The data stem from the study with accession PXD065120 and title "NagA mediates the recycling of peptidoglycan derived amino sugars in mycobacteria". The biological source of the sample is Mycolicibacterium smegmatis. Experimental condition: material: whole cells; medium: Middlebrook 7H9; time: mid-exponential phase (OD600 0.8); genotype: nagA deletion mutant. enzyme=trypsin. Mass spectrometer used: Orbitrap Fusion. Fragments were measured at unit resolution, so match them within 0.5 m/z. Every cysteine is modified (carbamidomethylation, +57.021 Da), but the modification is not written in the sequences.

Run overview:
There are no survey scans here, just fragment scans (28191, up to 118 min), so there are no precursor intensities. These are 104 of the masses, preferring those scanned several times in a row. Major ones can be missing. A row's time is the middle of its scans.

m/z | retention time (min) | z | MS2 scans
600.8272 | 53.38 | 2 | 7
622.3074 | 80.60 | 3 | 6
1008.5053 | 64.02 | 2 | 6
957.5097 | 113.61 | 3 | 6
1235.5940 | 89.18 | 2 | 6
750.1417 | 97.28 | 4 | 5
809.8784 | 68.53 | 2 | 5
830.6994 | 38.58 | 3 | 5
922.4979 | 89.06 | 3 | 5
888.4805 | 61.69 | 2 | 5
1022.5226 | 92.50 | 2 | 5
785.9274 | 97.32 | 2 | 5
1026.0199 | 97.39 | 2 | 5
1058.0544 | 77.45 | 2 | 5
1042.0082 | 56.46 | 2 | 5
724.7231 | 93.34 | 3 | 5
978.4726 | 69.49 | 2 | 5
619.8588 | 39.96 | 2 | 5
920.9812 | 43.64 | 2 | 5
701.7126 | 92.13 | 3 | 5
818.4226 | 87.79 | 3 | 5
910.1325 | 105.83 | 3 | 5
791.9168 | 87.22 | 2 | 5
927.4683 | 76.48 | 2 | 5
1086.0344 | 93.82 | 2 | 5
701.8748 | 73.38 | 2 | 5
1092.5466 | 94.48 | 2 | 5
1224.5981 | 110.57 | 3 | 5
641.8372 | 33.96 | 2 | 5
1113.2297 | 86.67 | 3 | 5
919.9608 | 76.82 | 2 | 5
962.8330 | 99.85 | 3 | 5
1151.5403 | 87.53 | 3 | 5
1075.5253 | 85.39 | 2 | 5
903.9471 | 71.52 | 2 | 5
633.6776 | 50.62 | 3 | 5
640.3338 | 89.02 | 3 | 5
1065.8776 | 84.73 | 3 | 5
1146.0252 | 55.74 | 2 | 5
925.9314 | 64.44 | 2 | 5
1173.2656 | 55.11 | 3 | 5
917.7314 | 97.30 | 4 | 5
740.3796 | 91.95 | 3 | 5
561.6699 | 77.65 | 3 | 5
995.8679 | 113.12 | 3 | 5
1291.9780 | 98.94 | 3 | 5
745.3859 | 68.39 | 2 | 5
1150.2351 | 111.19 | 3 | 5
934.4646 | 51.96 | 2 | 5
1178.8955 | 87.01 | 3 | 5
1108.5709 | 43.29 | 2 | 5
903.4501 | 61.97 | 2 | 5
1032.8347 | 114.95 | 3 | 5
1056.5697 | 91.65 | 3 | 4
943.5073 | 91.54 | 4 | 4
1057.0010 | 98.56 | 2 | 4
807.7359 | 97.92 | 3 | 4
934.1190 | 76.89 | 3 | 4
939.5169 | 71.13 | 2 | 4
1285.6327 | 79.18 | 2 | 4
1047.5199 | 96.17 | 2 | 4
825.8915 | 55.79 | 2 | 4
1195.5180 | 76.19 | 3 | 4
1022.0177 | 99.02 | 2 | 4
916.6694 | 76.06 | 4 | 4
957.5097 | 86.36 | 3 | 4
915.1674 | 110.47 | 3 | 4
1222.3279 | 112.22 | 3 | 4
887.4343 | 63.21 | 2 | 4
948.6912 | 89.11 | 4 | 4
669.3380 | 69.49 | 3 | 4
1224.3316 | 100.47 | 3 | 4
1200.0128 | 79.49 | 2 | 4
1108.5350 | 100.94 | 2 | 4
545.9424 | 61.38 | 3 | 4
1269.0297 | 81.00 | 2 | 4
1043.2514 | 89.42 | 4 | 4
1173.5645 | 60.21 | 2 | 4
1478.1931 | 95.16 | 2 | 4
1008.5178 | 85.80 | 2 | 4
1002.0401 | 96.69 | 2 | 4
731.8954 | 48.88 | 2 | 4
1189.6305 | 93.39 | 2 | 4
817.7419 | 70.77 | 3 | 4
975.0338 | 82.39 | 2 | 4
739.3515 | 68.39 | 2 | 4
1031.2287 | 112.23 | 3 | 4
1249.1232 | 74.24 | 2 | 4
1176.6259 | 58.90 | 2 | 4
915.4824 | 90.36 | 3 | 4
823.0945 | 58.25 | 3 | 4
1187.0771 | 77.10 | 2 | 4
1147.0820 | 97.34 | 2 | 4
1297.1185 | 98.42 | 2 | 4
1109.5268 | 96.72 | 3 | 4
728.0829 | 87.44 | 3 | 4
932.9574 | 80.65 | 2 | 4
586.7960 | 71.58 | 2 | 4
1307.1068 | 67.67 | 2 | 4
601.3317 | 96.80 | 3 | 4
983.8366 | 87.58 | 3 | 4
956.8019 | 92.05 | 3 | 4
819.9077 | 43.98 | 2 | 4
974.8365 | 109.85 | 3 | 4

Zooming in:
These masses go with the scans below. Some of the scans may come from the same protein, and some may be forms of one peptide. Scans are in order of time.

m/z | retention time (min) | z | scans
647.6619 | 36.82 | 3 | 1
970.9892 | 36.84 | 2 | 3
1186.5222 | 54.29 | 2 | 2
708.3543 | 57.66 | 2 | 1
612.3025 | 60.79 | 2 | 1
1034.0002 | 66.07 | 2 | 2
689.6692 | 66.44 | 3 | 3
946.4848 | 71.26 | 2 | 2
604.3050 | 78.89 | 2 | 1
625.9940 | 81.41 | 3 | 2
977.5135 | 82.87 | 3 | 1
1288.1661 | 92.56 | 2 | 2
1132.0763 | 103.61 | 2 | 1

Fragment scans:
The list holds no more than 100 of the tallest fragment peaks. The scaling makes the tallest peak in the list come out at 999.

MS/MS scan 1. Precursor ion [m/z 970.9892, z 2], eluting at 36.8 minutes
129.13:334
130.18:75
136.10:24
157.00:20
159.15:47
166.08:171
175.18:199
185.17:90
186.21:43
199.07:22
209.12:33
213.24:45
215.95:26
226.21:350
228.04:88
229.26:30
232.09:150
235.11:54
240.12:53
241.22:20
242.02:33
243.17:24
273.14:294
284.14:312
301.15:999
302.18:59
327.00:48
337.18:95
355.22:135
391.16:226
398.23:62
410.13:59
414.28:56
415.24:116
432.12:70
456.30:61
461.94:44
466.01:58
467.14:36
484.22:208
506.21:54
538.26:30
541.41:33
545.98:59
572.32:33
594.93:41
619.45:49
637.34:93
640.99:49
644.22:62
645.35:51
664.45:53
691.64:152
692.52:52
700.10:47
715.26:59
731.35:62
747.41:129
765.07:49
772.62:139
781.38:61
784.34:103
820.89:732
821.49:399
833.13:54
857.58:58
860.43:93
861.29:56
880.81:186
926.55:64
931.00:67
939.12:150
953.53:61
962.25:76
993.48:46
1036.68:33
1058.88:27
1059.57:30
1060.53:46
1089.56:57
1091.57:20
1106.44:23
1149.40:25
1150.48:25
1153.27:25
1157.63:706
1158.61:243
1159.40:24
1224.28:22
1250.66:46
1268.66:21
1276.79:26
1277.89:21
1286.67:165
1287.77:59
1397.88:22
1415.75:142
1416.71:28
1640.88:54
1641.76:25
Fragment ions:
- 175.18: y1
- 391.16: y3
- 506.21: y4
- 619.45: y5
- 747.41: y6
- 860.43: y7
- 1060.53: y9
- 1157.63: y10
- 1286.67: y11
- 1415.75: y12
- 772.62: y13++
- 1640.88: y14
- 820.89: y14++
- 301.15: b2
- 398.23: b3
- 784.34: b6
- 1268.66: y11-H2O
- 637.34: b5-H2O
- 273.14: a2
- 861.29: y7 13C
- 1158.61: y10 13C
- 1287.77: y11 13C
- 1416.71: y12 13C
- 1641.76: y14 13C
Top candidate: YHPKEEPSLIQIDSER
Probability: 99%
Alternative assignments: -

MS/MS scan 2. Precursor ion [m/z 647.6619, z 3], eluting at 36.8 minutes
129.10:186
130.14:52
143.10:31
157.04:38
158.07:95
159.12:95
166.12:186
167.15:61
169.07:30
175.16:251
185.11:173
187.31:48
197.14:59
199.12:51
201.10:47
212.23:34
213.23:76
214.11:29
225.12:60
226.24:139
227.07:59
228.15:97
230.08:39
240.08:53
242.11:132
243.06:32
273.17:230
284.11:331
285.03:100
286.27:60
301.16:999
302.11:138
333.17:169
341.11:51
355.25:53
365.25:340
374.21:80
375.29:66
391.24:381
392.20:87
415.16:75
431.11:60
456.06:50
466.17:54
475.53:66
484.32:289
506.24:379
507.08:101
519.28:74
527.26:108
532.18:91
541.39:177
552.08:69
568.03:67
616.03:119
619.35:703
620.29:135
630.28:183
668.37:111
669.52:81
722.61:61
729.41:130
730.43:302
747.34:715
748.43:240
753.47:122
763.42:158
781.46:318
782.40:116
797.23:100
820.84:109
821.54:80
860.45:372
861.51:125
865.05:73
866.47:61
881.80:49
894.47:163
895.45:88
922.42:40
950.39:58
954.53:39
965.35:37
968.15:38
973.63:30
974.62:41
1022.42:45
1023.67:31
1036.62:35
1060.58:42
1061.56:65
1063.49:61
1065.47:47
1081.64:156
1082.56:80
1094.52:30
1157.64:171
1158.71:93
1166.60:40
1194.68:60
Same neutral mass as scan 1, at another charge and at about the same time. Shared peaks include that scan's y3, y4, y5, y6, y7, y9, y10 and y14++.
Fragment ions:
- 175.16: y1
- 391.24: y3
- 506.24: y4
- 619.35: y5
- 747.34: y6
- 860.45: y7
- 973.63: y8
- 1060.58: y9
- 1157.64: y10
- 820.84: y14++
- 301.16: b2
- 1081.64: b9
- 541.39: b9++
- 1194.68: b10
- 158.07: y1-NH3
- 729.41: y6-H2O
- 763.42: y13-H2O++
- 273.17: a2
- 374.21: y3-NH3 or y6++
- 392.20: y3 13C
- 507.08: y4 13C
- 620.29: y5 13C
- 748.43: y6 13C
- 861.51: y7 13C
- 1082.56: b9 13C
- 1158.71: y10 13C
Top candidate: YHPKEEPSLIQIDSER
Probability: 99%
Alternative assignments: -

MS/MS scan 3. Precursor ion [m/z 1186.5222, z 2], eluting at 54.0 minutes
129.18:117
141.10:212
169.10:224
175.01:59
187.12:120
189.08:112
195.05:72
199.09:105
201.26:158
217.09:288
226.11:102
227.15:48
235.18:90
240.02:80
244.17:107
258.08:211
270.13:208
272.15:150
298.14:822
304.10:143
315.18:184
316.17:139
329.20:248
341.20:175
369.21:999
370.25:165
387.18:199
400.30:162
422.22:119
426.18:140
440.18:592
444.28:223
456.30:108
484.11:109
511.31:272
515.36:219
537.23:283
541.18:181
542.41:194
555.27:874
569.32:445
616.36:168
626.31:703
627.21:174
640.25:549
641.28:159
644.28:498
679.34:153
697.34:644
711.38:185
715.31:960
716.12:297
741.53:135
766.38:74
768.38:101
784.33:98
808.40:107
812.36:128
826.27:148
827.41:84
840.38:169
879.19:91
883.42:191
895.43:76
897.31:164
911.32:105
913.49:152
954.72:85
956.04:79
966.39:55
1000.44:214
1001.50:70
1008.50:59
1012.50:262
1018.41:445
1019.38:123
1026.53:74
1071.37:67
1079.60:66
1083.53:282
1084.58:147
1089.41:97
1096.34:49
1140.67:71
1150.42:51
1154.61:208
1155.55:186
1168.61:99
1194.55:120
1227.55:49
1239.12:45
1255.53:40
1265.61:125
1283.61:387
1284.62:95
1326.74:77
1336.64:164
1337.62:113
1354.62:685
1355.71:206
Fragment ions:
- 235.18: y2
- 1018.41: y11
- 1089.41: y12
- 244.17: b2
- 444.28: b4
- 515.36: b5
- 644.28: b6
- 715.31: b7
- 812.36: b8
- 883.42: b9
- 1012.50: b10
- 1083.53: b11
- 1154.61: b12
- 1283.61: b13
- 1354.62: b14
- 217.09: y2-H2O
- 304.10: y3-H2O
- 1000.44: y11-H2O
- 1071.37: y12-H2O
- 226.11: b2-H2O
- 426.18: b4-H2O
- 626.31: b6-H2O
- 697.34: b7-H2O
- 1265.61: b13-H2O
- 1336.64: b14-H2O
- 616.36: a6
- 784.33: a8
- 1255.53: a13
- 1326.74: a14
- 716.12: b7 13C
- 1001.50: y11-H2O 13C
- 1019.38: y11 13C
- 1084.58: b11 13C
- 1155.55: b12 13C
- 1284.62: b13 13C
- 1355.71: b14 13C
Top candidate: KDEAAEAPAEAAEAPAEAADAASES
Probability: 98%
Alternative assignments: -

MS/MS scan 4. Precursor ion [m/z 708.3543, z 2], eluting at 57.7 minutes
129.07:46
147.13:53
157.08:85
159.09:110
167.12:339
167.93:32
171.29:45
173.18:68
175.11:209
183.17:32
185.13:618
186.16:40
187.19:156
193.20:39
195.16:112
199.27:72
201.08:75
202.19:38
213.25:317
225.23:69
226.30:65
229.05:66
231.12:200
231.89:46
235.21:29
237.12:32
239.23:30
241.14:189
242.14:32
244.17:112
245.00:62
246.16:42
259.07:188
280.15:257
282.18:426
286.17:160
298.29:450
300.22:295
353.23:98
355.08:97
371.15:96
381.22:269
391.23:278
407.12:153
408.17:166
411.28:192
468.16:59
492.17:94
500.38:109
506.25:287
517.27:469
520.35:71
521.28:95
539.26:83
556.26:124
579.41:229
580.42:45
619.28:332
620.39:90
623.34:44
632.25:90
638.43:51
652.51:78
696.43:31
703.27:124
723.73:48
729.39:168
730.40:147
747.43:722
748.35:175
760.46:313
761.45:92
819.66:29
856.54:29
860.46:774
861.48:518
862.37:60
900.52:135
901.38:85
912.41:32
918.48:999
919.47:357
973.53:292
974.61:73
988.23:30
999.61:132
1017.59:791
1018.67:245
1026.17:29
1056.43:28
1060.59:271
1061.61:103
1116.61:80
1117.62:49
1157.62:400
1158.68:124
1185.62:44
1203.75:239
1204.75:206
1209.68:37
Relative to scan 1, this peptide measures about 525.27 Da lighter. Shared peaks include scan 1's y1, y3, y4, y5, y6, y7, y9 and y10. Shifted by that mass: scan 1's b6 to 259.07 (b2 here).
Fragment ions:
- 175.11: y1
- 391.23: y3
- 506.25: y4
- 619.28: y5
- 747.43: y6
- 860.46: y7
- 973.53: y8
- 1060.59: y9
- 1157.62: y10
- 579.41: y10++
- 259.07: b2
- 556.26: b5
- 157.08: y1-H2O
- 286.17: y2-H2O
- 729.39: y6-H2O
- 241.14: b2-H2O
- 231.12: a2
- 620.39: y5 13C
- 748.35: y6 13C
- 861.48: y7 13C
- 974.61: y8 13C
- 1061.61: y9 13C
- 1158.68: y10 13C
Top candidate: EEPSLIQIDSER
Probability: 99%
Alternative assignments: -

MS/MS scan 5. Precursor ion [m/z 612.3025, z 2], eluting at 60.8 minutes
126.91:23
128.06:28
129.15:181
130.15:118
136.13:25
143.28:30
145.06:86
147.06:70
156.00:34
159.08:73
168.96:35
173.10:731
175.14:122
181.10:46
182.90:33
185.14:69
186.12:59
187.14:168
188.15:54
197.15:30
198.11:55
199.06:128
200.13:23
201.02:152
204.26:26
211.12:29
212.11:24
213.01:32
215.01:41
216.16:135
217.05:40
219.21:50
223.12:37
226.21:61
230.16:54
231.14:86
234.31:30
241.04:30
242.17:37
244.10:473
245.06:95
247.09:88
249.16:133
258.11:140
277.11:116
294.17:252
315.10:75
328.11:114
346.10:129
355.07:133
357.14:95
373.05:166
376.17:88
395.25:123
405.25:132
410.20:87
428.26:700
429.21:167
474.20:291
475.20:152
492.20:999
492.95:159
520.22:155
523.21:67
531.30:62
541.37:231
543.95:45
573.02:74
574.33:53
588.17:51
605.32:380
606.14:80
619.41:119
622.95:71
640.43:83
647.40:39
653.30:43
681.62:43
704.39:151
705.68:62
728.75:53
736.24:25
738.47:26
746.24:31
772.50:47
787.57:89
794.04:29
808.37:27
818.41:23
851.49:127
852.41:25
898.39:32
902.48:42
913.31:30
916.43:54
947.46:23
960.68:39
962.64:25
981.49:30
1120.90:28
Fragment ions:
- 147.06: y1
- 294.17: y2
- 395.25: y3
- 492.20: y4
- 605.32: y5
- 704.39: y6
- 851.49: y7
- 173.10: b2
- 244.10: b3
- 373.05: b4
- 520.22: b5
- 619.41: b6
- 129.15: y1-H2O
- 277.11: y2-NH3
- 474.20: y4-H2O
- 355.07: b4-H2O
- 145.06: a2
- 216.16: a3
- 902.48: a9
- 606.14: y5 13C
- 852.41: y7 13C
Top candidate: DGAEFVIPTM(+15.99)K
Probability: 99%
Alternative assignments: -

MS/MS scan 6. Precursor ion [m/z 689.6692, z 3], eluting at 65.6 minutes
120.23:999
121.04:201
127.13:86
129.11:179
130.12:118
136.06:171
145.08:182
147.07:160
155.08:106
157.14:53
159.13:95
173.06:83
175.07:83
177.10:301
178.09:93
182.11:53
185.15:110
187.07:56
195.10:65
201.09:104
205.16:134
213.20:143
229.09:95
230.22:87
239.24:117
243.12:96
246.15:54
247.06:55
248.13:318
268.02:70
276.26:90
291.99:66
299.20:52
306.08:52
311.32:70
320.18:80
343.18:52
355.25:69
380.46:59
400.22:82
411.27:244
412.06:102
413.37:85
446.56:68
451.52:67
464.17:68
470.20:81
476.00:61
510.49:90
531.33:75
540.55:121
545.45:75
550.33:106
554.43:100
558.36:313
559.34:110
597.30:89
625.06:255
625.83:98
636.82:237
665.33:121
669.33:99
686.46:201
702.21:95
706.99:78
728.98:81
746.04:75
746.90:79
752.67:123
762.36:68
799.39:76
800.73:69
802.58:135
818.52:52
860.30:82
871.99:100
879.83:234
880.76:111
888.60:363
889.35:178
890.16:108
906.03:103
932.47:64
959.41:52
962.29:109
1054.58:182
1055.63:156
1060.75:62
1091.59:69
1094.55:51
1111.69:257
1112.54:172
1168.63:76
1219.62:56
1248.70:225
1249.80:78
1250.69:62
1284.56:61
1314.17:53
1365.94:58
Fragment ions:
- 147.07: y1
- 248.13: y2
- 411.27: y3
- 558.36: y4
- 686.46: y5
- 799.39: y6
- 400.22: y6++
- 1054.58: y9
- 1111.69: y10
- 1248.70: y11
- 625.06: y11++
- 746.04: y13++
- 802.58: y14++
- 860.30: y15++
- 888.60: y16++
- 962.29: y17++
- 145.08: b2
- 464.17: b5
- 129.11: y1-H2O
- 669.33: y5-NH3
- 1094.55: y10-NH3
- 127.13: b2-H2O
- 120.23: F immonium
- 136.06: Y immonium
- 1112.54: y10 13C
- 1249.80: y11 13C
Top candidate: SGFGDLNQHGPASIQFYTK
Probability: 99%
Alternative assignments: -

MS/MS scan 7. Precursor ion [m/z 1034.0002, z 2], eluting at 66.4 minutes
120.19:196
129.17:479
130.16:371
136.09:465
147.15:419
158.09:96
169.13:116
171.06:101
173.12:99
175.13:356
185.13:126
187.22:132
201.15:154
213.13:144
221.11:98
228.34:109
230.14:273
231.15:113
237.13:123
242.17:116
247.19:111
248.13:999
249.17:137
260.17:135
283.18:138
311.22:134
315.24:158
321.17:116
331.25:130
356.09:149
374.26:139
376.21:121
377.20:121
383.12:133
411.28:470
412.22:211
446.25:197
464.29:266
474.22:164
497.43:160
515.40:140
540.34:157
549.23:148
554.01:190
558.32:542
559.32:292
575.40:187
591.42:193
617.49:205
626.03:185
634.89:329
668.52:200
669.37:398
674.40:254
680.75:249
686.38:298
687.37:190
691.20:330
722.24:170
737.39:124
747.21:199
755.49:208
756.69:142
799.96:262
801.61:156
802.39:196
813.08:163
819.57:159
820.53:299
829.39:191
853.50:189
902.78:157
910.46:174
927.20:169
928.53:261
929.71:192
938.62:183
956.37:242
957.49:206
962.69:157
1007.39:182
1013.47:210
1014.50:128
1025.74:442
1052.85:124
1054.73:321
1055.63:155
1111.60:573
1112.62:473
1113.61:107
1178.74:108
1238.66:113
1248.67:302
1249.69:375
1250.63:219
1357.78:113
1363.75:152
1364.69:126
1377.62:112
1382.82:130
The same neutral mass as scan 6, at another charge. Recurring here: that scan's y1, y2, y3, y4, y5, y9, y10 and y11.
Fragment ions:
- 147.15: y1
- 248.13: y2
- 411.28: y3
- 558.32: y4
- 686.38: y5
- 957.49: y8
- 1054.73: y9
- 1111.60: y10
- 1248.67: y11
- 464.29: b5
- 691.20: b7
- 956.37: b9
- 1013.47: b10
- 634.89: b13++
- 129.17: y1-H2O
- 230.14: y2-H2O
- 540.34: y4-H2O
- 669.37: y5-NH3
- 331.25: b4-H2O
- 446.25: b5-H2O
- 674.40: b7-NH3
- 802.39: b8-NH3
- 1363.75: b14-H2O
- 321.17: a4
- 549.23: a6
- 120.19: F immonium
- 136.09: Y immonium
- 1014.50: b10 13C
- 1055.63: y9 13C
- 1112.62: y10 13C
Top candidate: SGFGDLNQHGPASIQFYTK
Probability: 99%
Alternative assignments: -

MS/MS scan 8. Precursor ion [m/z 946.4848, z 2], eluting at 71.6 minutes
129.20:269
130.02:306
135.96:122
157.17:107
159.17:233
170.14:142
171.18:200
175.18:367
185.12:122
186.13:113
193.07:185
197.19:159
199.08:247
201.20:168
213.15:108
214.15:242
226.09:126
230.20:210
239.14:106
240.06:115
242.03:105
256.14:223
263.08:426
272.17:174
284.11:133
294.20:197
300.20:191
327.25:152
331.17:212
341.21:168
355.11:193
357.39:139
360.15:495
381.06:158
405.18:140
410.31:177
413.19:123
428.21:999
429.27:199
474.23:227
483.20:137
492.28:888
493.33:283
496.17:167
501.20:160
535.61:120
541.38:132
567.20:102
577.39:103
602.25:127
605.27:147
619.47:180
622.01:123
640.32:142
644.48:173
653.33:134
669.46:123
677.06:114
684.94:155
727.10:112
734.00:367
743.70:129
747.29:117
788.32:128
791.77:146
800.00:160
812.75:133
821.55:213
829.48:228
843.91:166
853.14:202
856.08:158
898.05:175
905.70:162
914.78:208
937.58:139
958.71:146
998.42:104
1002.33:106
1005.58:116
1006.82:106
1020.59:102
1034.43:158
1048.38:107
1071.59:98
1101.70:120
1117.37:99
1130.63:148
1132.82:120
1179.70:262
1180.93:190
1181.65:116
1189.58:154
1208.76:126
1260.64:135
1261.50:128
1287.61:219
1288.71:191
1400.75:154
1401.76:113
Compared with scan 5, the neutral mass is about 668.36 Da heavier. Shared peaks include scan 5's y2, y4 and y5. Moved by the same mass: that scan's b6 to 1287.61 (b12 here).
Fragment ions:
- 294.20: y2
- 492.28: y4
- 605.27: y5
- 284.11: b2
- 428.21: b4
- 541.38: b5
- 669.46: b6
- 1287.61: b12
- 1400.75: b13
- 129.20: y1-H2O
- 130.02: y1-NH3
- 474.23: y4-H2O
- 410.31: b4-H2O
- 256.14: a2
- 937.58: parent-H2O++
- 429.27: b4 13C
- 493.33: y4 13C
- 1288.71: b12 13C
- 1401.76: b13 13C
Top candidate: WPSGIKDGAEFVIPTM(+15.99)K
Probability: 99%
Alternative assignments: -

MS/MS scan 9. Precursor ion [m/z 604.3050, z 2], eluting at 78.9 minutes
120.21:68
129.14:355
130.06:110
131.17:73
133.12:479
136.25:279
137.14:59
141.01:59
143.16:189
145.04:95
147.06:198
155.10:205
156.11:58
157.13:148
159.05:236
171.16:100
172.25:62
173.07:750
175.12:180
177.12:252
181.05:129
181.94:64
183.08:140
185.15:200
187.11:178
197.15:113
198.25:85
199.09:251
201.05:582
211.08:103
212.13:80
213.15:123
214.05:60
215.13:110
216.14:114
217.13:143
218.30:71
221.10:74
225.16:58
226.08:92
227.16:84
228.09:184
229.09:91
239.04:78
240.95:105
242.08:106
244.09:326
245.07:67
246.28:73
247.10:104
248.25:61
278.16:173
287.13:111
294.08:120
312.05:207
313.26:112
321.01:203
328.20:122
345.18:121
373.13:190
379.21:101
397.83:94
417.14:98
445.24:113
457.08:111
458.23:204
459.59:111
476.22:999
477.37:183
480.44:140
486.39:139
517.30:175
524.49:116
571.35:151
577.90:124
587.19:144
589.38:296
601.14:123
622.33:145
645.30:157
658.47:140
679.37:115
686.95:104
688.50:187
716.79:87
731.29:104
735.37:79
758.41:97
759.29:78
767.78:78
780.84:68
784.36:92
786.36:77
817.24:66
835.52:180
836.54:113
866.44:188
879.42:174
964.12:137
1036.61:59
Compared with scan 5, the neutral mass is about 16.00 Da lighter. The peaks in common include scan 5's b2, b3, b4 and y1. Moved by the same mass: scan 5's y2 to 278.16, y3 to 379.21, y4 to 476.22, y5 to 589.38, y6 to 688.50.
Fragment ions:
- 147.06: y1
- 278.16: y2
- 379.21: y3
- 476.22: y4
- 589.38: y5
- 688.50: y6
- 835.52: y7
- 173.07: b2
- 244.09: b3
- 373.13: b4
- 129.14: y1-H2O
- 458.23: y4-H2O
- 571.35: y5-H2O
- 155.10: b2-H2O
- 226.08: b3-H2O
- 145.04: a2
- 216.14: a3
- 345.18: a4
- 120.21: F immonium
- 477.37: y4 13C
- 836.54: y7 13C
Top candidate: DGAEFVIPTMK
Probability: 99%
Alternative assignments: -

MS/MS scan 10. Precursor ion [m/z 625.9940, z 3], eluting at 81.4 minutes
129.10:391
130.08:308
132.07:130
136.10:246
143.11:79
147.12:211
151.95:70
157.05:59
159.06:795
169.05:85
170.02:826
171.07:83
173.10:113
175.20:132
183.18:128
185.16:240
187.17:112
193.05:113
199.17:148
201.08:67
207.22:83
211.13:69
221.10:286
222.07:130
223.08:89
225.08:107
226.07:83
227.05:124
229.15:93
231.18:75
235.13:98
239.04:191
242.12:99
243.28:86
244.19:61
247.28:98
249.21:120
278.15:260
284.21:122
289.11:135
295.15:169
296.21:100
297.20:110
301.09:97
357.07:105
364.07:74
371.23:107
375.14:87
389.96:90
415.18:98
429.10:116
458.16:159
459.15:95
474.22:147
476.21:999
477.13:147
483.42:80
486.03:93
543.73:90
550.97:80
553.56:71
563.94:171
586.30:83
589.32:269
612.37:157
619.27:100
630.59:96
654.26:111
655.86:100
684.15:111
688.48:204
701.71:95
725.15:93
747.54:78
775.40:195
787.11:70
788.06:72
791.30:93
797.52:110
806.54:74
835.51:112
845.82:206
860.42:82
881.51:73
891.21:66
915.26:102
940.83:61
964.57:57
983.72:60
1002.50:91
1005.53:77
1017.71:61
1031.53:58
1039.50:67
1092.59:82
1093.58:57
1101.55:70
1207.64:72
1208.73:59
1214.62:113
Against scan 8, this peptide measures about 15.99 Da lighter. The peaks in common include scan 8's b2. Moved by the same mass: scan 8's y2 to 278.15, y4 to 476.21, y5 to 589.32.
Fragment ions:
- 147.12: y1
- 278.15: y2
- 476.21: y4
- 589.32: y5
- 295.15: y5++
- 688.48: y6
- 835.51: y7
- 964.57: y8
- 1092.59: y10
- 1207.64: y11
- 725.15: y13++
- 284.21: b2
- 371.23: b3
- 129.10: y1-H2O
- 788.06: y15-H2O++
- 159.06: W immonium
- 477.13: y4 13C
- 1093.58: y10 13C
- 1208.73: y11 13C
Top candidate: WPSGIKDGAEFVIPTMK
Probability: 99%
Alternative assignments: -

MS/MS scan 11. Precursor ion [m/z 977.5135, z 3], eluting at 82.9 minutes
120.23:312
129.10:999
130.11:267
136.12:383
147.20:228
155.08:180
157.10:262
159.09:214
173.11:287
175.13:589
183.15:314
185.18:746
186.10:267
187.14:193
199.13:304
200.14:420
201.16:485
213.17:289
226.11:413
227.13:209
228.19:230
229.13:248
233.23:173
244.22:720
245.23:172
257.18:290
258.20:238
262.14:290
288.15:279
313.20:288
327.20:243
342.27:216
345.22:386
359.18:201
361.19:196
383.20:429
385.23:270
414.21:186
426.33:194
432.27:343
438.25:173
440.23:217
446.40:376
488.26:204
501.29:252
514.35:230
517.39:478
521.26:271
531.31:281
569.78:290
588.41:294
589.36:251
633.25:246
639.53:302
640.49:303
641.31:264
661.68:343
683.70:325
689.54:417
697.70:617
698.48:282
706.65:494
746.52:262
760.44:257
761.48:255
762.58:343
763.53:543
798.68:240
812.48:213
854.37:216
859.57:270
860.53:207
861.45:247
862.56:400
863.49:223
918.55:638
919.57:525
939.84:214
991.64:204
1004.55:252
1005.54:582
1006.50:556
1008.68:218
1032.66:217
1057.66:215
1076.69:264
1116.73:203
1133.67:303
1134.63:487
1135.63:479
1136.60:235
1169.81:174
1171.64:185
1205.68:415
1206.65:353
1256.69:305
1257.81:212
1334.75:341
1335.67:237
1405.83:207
Fragment ions:
- 147.20: y1
- 244.22: y2
- 345.22: y3
- 446.40: y4
- 517.39: y5
- 588.41: y6
- 760.44: y8
- 861.45: y9
- 918.55: y10
- 1005.54: y11
- 1134.63: y12
- 1205.68: y13
- 1334.75: y14
- 1405.83: y15
- 1008.68: b9
- 706.65: b13++
- 798.68: b15++
- 1171.64: b23++
- 129.10: y1-H2O
- 521.26: b5-H2O
- 991.64: b9-NH3
- 1076.69: b21-H2O++
- 199.13: a2
- 327.20: a3 or y3-H2O
- 120.23: F immonium
- 1206.65: y13 13C
- 1335.67: y14 13C
Top candidate: EPKPSKLDLFNAALAEAESGTTAAATTPK at M+1
Probability: 95%
Alternative assignments: -

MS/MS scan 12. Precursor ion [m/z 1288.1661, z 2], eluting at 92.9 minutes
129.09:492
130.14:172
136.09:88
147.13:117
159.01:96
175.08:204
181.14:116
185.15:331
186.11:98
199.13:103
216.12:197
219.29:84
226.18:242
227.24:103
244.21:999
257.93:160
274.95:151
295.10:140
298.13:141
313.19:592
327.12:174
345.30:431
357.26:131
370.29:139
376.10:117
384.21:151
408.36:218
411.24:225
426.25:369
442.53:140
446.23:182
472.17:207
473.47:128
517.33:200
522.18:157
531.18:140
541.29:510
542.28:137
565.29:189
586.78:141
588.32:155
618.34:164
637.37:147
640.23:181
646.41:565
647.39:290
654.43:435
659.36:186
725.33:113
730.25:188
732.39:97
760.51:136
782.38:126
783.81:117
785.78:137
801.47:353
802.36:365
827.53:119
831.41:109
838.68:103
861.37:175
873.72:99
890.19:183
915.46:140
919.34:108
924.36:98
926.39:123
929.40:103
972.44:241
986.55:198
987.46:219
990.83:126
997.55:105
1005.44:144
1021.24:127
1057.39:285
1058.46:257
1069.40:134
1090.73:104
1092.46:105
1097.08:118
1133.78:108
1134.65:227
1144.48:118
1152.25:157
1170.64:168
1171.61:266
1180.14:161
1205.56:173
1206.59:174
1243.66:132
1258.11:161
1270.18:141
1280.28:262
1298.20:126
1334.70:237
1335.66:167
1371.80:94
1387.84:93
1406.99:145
Fragment ions:
- 147.13: y1
- 244.21: y2
- 345.30: y3
- 446.23: y4
- 517.33: y5
- 588.32: y6
- 659.36: y7
- 760.51: y8
- 861.37: y9
- 1005.44: y11
- 1134.65: y12
- 1205.56: y13
- 1334.70: y14
- 185.15: b2
- 313.19: b3
- 426.25: b4
- 541.29: b5
- 654.43: b6
- 801.47: b7
- 915.46: b8
- 986.55: b9
- 1170.64: b11
- 129.09: y1-H2O
- 226.18: y2-H2O
- 408.36: b4-H2O
- 637.37: b6-NH3
- 542.28: b5 13C
- 1335.66: y14 13C
Top candidate: PSKLDLFNAALAEAESGTTAAATTPK
Probability: 99%
Alternative assignments: -

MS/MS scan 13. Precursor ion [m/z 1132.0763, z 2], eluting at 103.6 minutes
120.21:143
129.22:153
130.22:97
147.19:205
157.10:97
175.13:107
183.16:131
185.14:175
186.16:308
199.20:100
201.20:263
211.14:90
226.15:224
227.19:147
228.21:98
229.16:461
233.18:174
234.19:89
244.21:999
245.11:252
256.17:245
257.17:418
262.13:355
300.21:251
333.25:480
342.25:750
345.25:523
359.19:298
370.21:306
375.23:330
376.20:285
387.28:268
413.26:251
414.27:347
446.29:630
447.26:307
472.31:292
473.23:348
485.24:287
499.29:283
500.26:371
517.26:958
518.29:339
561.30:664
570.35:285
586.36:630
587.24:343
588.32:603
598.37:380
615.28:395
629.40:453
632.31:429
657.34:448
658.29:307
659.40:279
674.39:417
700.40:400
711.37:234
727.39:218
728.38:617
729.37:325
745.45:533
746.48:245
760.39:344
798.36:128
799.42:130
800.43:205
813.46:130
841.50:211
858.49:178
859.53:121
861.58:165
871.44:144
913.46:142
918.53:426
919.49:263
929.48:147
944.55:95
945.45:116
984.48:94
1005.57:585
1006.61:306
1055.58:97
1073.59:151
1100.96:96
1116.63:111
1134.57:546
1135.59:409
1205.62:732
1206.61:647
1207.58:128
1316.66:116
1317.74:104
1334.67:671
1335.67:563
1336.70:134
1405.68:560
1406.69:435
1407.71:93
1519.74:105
Against scan 12, the neutral mass is about 312.18 Da lighter. The peaks in common include that scan's y6, y7, y8, y9, y11, y12, y13 and y14. Moved by the same mass: that scan's b5 to 229.16 (b2 here), b6 to 342.25 (b3 here), b9 to 674.39 (b6 here), b11 to 858.49 (b8 here).
Fragment ions:
- 147.19: y1
- 244.21: y2
- 345.25: y3
- 446.29: y4
- 517.26: y5
- 588.32: y6
- 659.40: y7
- 760.39: y8
- 861.58: y9
- 918.53: y10
- 1005.57: y11
- 1134.57: y12
- 1205.62: y13
- 1334.67: y14
- 1405.68: y15
- 229.16: b2
- 342.25: b3
- 674.39: b6
- 745.45: b7
- 858.49: b8
- 929.48: b9
- 129.22: y1-H2O
- 226.15: y2-H2O
- 499.29: y5-H2O
- 570.35: y6-H2O
- 1116.63: y12-H2O
- 1316.66: y14-H2O
- 211.14: b2-H2O
- 657.34: b6-NH3
- 727.39: b7-H2O
- 728.38: b7-NH3
- 841.50: b8-NH3
- 201.20: a2
- 120.21: F immonium
- 518.29: y5 13C
- 729.37: b7-NH3 13C
- 746.48: b7 13C
- 859.53: b8 13C
- 919.49: y10 13C
- 1006.61: y11 13C
- 1135.59: y12 13C
- 1206.61: y13 13C
- 1317.74: y14-H2O 13C
- 1335.67: y14 13C
- 1406.69: y15 13C
Top candidate: LDLFNAALAEAESGTTAAATTPK
Probability: 99%
Alternative assignments: -

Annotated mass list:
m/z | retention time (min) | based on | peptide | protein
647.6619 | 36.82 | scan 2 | YHPKEEPSLIQIDSER | rpsP
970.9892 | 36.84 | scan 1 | YHPKEEPSLIQIDSER | rpsP
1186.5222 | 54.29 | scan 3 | KDEAAEAPAEAAEAPAEAADAASES | rpsP
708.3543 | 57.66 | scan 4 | EEPSLIQIDSER | rpsP
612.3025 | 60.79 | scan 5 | DGAEFVIPTM(+15.99)K | mmsA
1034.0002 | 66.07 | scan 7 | SGFGDLNQHGPASIQFYTK | mmsA
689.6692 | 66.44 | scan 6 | SGFGDLNQHGPASIQFYTK | mmsA
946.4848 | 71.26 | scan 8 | WPSGIKDGAEFVIPTM(+15.99)K | mmsA
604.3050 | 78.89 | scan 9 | DGAEFVIPTMK | mmsA
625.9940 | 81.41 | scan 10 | WPSGIKDGAEFVIPTMK | mmsA
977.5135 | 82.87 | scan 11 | EPKPSKLDLFNAALAEAESGTTAAATTPK at M+1 | rpsP
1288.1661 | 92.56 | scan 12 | PSKLDLFNAALAEAESGTTAAATTPK | rpsP
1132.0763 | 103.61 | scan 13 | LDLFNAALAEAESGTTAAATTPK | rpsP

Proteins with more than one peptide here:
- Scans 1, 2, 3, 4, 11, 12 and 13: 6 peptides of Small ribosomal subunit protein bS16 (rpsP, A0QV37). These scans cover residues 40-55, 97-125 and 132-156 of its 156 residues.
- Scans 5, 6, 7, 8, 9 and 10: 3 peptides of methylmalonate-semialdehyde dehydrogenase (CoA acylating) (mmsA, I7F8Q0). These scans cover residues 464-482 and 490-506 of its 506 residues.